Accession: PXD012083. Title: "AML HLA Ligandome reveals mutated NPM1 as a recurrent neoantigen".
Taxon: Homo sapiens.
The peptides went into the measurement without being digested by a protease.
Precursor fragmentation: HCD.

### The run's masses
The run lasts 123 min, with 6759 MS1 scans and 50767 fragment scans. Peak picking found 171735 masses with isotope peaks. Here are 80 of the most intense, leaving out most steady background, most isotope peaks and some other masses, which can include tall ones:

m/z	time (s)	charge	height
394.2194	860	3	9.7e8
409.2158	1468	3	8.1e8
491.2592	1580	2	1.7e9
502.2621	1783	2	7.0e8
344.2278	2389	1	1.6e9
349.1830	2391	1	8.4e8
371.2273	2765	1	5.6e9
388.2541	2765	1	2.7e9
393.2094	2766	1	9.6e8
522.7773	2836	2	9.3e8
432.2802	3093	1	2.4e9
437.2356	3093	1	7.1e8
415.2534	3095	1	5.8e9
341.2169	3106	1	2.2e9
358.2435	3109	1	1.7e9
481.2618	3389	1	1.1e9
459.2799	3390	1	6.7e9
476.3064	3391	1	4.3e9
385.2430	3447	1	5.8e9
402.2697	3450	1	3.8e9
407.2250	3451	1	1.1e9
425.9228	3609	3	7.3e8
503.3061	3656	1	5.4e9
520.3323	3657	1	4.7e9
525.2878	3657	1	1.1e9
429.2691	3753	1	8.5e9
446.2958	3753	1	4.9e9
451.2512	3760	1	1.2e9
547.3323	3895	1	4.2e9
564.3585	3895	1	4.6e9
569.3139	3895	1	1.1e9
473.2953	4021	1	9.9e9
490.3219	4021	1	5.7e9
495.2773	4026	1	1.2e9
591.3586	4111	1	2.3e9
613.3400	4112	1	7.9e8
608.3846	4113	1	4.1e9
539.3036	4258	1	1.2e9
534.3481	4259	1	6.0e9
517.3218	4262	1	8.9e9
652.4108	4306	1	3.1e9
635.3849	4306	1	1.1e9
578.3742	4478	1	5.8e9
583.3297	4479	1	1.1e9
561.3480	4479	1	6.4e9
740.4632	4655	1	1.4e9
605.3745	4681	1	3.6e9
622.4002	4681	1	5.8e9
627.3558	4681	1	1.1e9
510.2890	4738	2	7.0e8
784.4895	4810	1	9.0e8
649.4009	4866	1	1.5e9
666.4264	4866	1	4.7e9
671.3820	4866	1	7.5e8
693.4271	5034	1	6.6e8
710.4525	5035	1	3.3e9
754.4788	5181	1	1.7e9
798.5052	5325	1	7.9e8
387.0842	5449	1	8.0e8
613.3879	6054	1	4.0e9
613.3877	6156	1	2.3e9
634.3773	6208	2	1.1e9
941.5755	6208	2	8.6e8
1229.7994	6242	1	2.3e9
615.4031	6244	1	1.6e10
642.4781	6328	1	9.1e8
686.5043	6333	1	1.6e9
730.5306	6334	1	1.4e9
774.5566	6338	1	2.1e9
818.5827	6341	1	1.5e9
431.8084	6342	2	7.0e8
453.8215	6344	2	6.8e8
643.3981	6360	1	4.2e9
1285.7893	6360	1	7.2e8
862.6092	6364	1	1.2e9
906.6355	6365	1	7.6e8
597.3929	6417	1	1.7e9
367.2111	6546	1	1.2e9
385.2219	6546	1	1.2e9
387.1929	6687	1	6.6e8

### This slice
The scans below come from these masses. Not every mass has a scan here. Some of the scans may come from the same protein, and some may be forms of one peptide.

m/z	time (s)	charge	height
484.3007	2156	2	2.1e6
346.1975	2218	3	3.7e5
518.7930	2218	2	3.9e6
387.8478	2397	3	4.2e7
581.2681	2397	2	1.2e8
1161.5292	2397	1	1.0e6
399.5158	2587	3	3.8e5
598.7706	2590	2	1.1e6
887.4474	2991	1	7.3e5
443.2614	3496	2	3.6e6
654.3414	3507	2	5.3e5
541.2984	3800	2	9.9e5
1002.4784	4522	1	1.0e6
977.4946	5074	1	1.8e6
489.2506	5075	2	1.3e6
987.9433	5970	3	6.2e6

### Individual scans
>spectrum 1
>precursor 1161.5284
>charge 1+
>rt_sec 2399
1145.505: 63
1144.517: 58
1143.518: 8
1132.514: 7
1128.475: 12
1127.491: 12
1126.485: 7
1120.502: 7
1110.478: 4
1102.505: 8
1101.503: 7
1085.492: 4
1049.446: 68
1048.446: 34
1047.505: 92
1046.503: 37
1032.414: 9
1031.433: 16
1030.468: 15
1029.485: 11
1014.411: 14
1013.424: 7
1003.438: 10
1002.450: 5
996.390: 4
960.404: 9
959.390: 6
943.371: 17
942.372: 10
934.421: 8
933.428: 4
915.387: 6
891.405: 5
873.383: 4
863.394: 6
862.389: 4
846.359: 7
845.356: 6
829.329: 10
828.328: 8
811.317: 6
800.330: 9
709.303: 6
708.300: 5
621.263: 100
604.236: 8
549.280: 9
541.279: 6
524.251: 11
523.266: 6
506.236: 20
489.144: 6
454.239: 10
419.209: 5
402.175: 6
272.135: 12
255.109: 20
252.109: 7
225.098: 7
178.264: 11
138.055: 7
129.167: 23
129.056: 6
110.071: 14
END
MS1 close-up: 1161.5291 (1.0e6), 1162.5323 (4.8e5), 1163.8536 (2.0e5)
Proposed peptide: DRFSDSHNAL
Conf.: near certain, 99%
Other candidates: none
Annotation: 110.07 H immonium | 272.14 b2+ | 419.21 b3+ | 454.24 y4+ | 506.24 b4+ | 523.27 y5-H2O+ | 524.25 y5-NH3+ | 541.28 y5+ | 604.24 b5-NH3+ | 621.26 b5+ | 708.30 b6+ | 828.33 b7-NH3+ | 845.36 b7+ | 846.36 b7+ isotope | 873.38 y8-NH3+ | 942.37 b8-NH3+ | 959.39 b8+ | 1013.42 b9-NH3+ | 1029.49 y9-NH3+ | 1046.50 y9+ | 1143.52 precursor-H2O+ | 1144.52 precursor-NH3+

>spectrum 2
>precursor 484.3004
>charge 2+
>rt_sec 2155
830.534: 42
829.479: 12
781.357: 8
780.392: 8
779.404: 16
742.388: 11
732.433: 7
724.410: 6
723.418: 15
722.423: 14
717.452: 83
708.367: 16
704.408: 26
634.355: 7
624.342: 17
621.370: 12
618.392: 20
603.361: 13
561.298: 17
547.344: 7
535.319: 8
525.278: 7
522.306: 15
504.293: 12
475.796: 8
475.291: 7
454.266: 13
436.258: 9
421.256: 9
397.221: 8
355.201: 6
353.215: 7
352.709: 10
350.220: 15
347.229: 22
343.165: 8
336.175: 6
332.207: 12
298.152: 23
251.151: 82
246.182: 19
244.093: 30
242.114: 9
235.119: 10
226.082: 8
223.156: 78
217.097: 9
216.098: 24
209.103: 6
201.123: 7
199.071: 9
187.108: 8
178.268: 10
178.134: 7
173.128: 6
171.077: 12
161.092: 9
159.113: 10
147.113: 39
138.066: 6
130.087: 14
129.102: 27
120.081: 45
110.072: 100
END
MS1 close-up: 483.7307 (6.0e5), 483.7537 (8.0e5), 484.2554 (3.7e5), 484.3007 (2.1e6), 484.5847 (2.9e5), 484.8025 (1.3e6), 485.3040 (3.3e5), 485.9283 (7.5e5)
Proposed peptide: HLVATVTVK
Conf.: near certain, 99%
Other candidates: none
Annotation: 110.07 H immonium | 129.10 y1-H2O+ | 130.09 y1-NH3+ | 147.11 y1+ | 173.13 TV-CO internal | 201.12 TV internal | 223.16 a2+ | 246.18 y2+ | 251.15 b2+ | 332.21 b3-H2O+ | 347.23 y3+ | 350.22 b3+ | 352.71 b7-H2O++ | 421.26 b4+ | 475.29 precursor-H2O++ | 475.80 precursor-H2O++ isotope | 504.29 b5-H2O+ | 522.31 b5+ | 547.34 y5+ | 603.36 b6-H2O+ | 621.37 b6+ | 704.41 b7-H2O+ | 717.45 y7+ | 722.42 b7+ | 830.53 y8+

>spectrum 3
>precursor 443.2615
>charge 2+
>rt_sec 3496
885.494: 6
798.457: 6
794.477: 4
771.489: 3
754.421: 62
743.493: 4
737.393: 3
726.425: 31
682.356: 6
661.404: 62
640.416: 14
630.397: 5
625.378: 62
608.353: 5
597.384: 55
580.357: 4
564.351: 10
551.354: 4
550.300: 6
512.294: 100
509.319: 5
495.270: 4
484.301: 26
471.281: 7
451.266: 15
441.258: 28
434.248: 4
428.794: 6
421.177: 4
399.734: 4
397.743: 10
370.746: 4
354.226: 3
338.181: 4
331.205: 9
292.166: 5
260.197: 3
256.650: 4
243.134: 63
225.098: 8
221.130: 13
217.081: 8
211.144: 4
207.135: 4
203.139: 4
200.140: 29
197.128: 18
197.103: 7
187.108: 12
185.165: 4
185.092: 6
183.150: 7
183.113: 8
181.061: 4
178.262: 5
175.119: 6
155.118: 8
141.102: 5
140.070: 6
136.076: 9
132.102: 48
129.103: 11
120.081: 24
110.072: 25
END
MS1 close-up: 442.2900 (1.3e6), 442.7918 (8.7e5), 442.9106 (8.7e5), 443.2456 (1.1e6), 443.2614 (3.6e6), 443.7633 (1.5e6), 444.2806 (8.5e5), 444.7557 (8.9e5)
Proposed peptide: RVGQALEL
Conf.: very likely, 95%
Other candidates: none
Annotation: 132.10 y1+ | 221.13 b4++ | 243.13 y2-H2O+ | 256.65 b5++ | 441.26 b4+ | 484.30 a5+ | 495.27 b5-NH3+ | 512.29 b5+ | 597.38 a6+ | 608.35 b6-NH3+ | 625.38 b6+ | 726.43 a7+ | 737.39 b7-NH3+ | 754.42 b7+
Another precursor seems to contribute: NIDVSHPIIYR/3 at m/z 442.91, with 175.12 y1+ | 338.18 y2+ | 451.27 y3+ | 564.35 y4+ | 661.40 y5+ | 798.46 y6+ | 885.49 y7+

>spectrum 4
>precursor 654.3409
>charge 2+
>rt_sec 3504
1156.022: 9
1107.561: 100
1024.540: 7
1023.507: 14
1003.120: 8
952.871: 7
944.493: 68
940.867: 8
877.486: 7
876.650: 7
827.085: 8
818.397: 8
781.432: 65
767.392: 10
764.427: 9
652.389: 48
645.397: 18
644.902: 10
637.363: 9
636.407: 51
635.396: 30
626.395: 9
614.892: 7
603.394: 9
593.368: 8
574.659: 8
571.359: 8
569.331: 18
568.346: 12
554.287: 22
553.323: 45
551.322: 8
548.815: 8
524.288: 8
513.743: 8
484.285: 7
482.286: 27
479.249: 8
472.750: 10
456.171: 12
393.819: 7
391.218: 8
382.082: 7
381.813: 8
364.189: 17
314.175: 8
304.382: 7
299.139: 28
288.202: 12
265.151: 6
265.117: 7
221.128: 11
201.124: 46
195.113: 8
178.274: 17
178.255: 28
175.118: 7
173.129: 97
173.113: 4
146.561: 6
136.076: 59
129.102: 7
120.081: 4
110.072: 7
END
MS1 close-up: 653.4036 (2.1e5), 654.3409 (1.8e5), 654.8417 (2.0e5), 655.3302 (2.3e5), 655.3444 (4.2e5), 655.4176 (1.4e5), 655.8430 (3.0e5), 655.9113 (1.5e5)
Proposed peptide: TVYYEVAGHLR
Conf.: near certain, 99%
Other candidates: none
Annotation: 110.07 H immonium | 136.08 Y immonium | 173.13 a2+ | 175.12 y1+ | 201.12 b2+ | 288.20 y2+ | 364.19 b3+ | 391.22 y7++ | 472.75 y8++ | 482.29 y4+ | 553.32 y5+ | 554.29 y9++ | 652.39 y6+ | 781.43 y7+ | 944.49 y8+ | 1107.56 y9+

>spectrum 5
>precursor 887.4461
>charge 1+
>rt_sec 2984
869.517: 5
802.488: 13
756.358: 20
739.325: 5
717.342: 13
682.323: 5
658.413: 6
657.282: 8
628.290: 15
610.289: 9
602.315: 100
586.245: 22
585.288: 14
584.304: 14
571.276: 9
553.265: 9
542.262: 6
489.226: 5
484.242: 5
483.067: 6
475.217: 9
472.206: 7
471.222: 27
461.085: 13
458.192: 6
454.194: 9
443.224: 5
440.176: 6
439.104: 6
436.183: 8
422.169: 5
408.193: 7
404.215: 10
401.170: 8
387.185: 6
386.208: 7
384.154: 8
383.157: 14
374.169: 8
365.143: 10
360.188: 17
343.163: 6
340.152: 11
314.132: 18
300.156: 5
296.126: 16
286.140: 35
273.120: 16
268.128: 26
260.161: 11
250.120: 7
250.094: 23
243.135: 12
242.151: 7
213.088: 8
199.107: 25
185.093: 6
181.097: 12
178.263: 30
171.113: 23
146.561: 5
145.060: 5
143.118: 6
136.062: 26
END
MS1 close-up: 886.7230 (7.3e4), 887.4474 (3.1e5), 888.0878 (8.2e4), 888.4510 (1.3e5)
Proposed peptide: AVDPTSGQL
Conf.: near certain, 99%
Other candidates: none
Annotation: 143.12 a2+ | 171.11 b2+ | 242.15 y2-H2O+ | 260.16 y2+ | 273.12 SGQ internal | 286.14 b3+ | 296.13 DPT-H2O internal | 314.13 DPT internal | 343.16 PTSG internal | 374.17 TSGQ internal | 386.21 y4-H2O+ | 387.19 y4-NH3+ | 401.17 DPTS internal | 404.22 y4+ | 471.22 PTSGQ internal | 484.24 b5+ | 553.27 b6-H2O+ | 571.28 b6+ | 584.30 y6-H2O+ | 585.29 y6-NH3+ | 602.32 y6+ | 610.29 b7-H2O+ | 628.29 b7+ | 717.34 y7+ | 739.33 b8-NH3+ | 756.36 b8+

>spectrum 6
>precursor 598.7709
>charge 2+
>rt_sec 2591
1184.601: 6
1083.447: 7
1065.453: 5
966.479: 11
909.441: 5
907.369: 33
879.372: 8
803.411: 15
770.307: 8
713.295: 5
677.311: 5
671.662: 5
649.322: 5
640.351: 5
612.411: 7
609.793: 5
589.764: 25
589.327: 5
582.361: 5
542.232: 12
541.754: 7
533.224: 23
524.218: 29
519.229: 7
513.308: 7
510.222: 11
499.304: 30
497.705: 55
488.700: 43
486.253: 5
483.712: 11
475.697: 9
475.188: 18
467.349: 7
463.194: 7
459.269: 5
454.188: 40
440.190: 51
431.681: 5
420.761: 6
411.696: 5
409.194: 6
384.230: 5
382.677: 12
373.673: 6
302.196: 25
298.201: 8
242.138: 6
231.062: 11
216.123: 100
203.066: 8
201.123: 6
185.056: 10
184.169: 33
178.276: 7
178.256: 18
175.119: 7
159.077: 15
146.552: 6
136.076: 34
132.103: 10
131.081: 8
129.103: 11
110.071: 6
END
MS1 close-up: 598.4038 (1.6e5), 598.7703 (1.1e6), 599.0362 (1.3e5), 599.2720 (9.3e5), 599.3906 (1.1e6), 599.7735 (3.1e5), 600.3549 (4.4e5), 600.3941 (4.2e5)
Proposed peptide: DDYYRGHSAL
Conf.: near certain, 99%
Other candidates: none
Annotation: 110.07 H immonium | 132.10 y1+ | 136.08 Y immonium | 203.07 a2+ | 231.06 b2+ | 454.19 b7++ | 488.70 b8-H2O++ | 497.71 b8++ | 524.22 b9-H2O++ | 533.22 b9++ | 589.76 precursor-H2O++ | 640.35 y6+ | 713.30 b5+ | 770.31 b6+ | 803.41 y7+ | 879.37 a7+ | 907.37 b7+ | 966.48 y8+ | 1065.45 b9+

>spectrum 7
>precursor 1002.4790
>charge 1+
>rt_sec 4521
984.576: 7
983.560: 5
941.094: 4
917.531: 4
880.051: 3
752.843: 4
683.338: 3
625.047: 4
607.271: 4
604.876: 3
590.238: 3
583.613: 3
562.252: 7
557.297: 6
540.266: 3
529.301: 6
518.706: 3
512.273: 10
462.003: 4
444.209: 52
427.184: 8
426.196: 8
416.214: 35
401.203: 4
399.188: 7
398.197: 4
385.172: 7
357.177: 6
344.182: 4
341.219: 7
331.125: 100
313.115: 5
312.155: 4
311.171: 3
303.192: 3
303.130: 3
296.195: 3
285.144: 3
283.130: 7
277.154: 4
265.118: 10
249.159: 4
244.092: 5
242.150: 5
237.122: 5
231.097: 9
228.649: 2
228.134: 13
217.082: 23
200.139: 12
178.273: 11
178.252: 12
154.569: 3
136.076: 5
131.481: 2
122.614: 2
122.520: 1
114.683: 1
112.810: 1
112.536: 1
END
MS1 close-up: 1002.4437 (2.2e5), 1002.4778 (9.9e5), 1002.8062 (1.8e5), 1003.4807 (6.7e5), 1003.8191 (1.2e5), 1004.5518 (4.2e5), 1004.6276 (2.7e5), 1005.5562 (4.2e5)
Proposed peptide: SENLIYTY
Conf.: near certain, 98%
Other candidates: none
Annotation: 136.08 Y immonium | 200.14 NL-CO internal | 217.08 b2+ | 228.13 NL internal | 244.09 EN internal | 249.16 IY-CO internal | 265.12 y2-H2O+ | 277.15 IY internal | 283.13 y2+ | 303.13 a3+ | 331.13 b3+ | 341.22 NLI internal | 357.18 ENL internal | 416.21 a4+ | 426.20 b4-H2O+ | 427.18 b4-NH3+ | 444.21 b4+ | 529.30 a5+ | 540.27 b5-NH3+ | 557.30 b5+

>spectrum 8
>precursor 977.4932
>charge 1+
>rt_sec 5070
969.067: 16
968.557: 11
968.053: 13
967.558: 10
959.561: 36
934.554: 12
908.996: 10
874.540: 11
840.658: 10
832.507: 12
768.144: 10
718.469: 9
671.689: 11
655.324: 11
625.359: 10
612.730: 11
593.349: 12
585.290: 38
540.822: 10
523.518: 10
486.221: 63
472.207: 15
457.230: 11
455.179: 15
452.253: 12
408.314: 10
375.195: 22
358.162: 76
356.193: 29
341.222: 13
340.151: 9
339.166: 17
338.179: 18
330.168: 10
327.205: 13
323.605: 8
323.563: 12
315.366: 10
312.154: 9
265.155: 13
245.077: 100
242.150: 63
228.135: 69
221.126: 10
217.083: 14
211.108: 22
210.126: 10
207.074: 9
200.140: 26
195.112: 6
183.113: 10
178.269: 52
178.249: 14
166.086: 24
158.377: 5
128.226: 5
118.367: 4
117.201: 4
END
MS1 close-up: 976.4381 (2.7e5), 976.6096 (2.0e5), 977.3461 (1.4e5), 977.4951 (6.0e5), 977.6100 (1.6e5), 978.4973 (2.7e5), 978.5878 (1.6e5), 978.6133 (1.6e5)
Proposed peptide: DEIQVQVF
Conf.: near certain, 99%
Other candidates: none
Annotation: 166.09 y1+ | 217.08 a2+ | 245.08 b2+ | 265.16 y2+ | 327.21 VQV internal | 330.17 a3+ | 341.22 IQV internal | 356.19 QVQ internal | 358.16 b3+ | 486.22 b4+ | 585.29 b5+

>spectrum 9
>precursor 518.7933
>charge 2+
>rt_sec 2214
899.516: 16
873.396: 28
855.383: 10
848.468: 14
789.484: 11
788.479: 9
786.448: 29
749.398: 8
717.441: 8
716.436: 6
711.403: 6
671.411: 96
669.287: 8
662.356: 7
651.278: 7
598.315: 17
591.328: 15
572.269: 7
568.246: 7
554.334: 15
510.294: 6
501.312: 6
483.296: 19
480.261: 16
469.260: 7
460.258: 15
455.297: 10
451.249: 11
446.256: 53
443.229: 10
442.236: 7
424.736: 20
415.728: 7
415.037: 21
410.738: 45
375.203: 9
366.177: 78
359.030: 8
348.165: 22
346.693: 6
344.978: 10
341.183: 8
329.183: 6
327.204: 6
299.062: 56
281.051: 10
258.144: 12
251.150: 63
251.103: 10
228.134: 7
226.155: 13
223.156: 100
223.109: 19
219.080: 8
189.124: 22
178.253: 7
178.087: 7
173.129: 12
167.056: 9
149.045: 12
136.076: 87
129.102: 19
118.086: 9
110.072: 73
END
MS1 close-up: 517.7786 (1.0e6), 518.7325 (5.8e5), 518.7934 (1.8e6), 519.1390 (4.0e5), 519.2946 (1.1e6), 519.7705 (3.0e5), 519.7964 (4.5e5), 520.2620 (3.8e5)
Proposed peptide: HIDPKTGVAV
Conf.: near certain, 99%
Other candidates: none
Annotation: 110.07 H immonium | 118.09 y1+ | 189.12 y2+ | 223.16 a2+ | 226.16 PK internal | 228.13 GVA internal | 251.15 b2+ | 258.14 TGV internal | 327.20 y7-H2O++ | 329.18 TGVA internal | 341.18 DPK internal | 346.69 b6++ | 348.17 b3-H2O+ | 366.18 b3+ | 375.20 b7++ | 415.73 b8-H2O++ | 424.74 b8++ | 446.26 y5+ | 451.25 b9-H2O++ | 460.26 b9++ | 483.30 PKTGV internal | 554.33 PKTGVA internal | 591.33 b5+ | 671.41 y7+ | 749.40 b7+ | 786.45 y8+ | 848.47 b8+ | 899.52 y9+

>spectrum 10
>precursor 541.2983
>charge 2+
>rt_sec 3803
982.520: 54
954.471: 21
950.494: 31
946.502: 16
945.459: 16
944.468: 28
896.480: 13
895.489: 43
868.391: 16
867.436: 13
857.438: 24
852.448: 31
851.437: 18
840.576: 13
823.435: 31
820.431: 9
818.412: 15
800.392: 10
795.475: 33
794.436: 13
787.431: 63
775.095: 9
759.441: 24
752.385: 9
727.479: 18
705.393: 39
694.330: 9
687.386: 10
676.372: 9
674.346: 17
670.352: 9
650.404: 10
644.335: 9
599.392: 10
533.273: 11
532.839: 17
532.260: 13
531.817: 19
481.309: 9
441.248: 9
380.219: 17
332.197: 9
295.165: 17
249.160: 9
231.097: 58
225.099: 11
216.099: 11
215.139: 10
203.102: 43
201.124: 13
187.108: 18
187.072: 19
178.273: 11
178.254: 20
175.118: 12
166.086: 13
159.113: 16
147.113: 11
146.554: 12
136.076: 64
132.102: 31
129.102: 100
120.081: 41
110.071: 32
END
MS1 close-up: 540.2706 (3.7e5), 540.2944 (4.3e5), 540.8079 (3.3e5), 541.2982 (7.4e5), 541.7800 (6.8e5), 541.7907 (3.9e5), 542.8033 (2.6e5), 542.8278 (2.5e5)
Proposed peptide: VSTTRELYL
Conf.: near certain, 99%
Other candidates: none
Annotation: 132.10 y1+ | 136.08 Y immonium | 159.11 a2+ | 187.11 b2+ | 295.17 y2+ | 674.35 b6+ | 676.37 y5-NH3+ | 759.44 a7+ | 787.43 b7+ | 794.44 y6+ | 895.49 y7+ | 950.49 b8+ | 982.52 y8+

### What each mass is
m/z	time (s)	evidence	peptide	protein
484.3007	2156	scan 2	HLVATVTVK	NUP210
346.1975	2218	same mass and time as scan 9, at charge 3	HIDPKTGVAV	NUP210
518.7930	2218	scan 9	HIDPKTGVAV	NUP210
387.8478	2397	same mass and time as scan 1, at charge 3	DRFSDSHNAL	NUP210
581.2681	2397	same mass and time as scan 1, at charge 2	DRFSDSHNAL	NUP210
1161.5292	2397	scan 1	DRFSDSHNAL	NUP210
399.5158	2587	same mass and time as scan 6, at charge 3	DDYYRGHSAL	TRPV2
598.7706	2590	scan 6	DDYYRGHSAL	TRPV2
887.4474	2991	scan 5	AVDPTSGQL	NUP210
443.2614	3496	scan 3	RVGQALEL	NUP210
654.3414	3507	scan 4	TVYYEVAGHLR	NUP210
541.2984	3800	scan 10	VSTTRELYL	NUP210
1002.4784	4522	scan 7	SENLIYTY	TGFBRAP1 (or a close relative)
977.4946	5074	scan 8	DEIQVQVF	NUP210
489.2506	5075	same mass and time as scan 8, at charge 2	DEIQVQVF	NUP210
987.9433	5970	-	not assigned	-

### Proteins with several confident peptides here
- Scans 1, 2, 3, 4, 5, 8, 9 and 10: 8 peptides of Nuclear pore membrane glycoprotein 210 (NUP210, Q8TEM1). These scans cover residues 122-130, 168-177, 492-500, 548-555, 1259-1267, 1276-1283, 1517-1526 and 1534-1544 of its 1887 residues.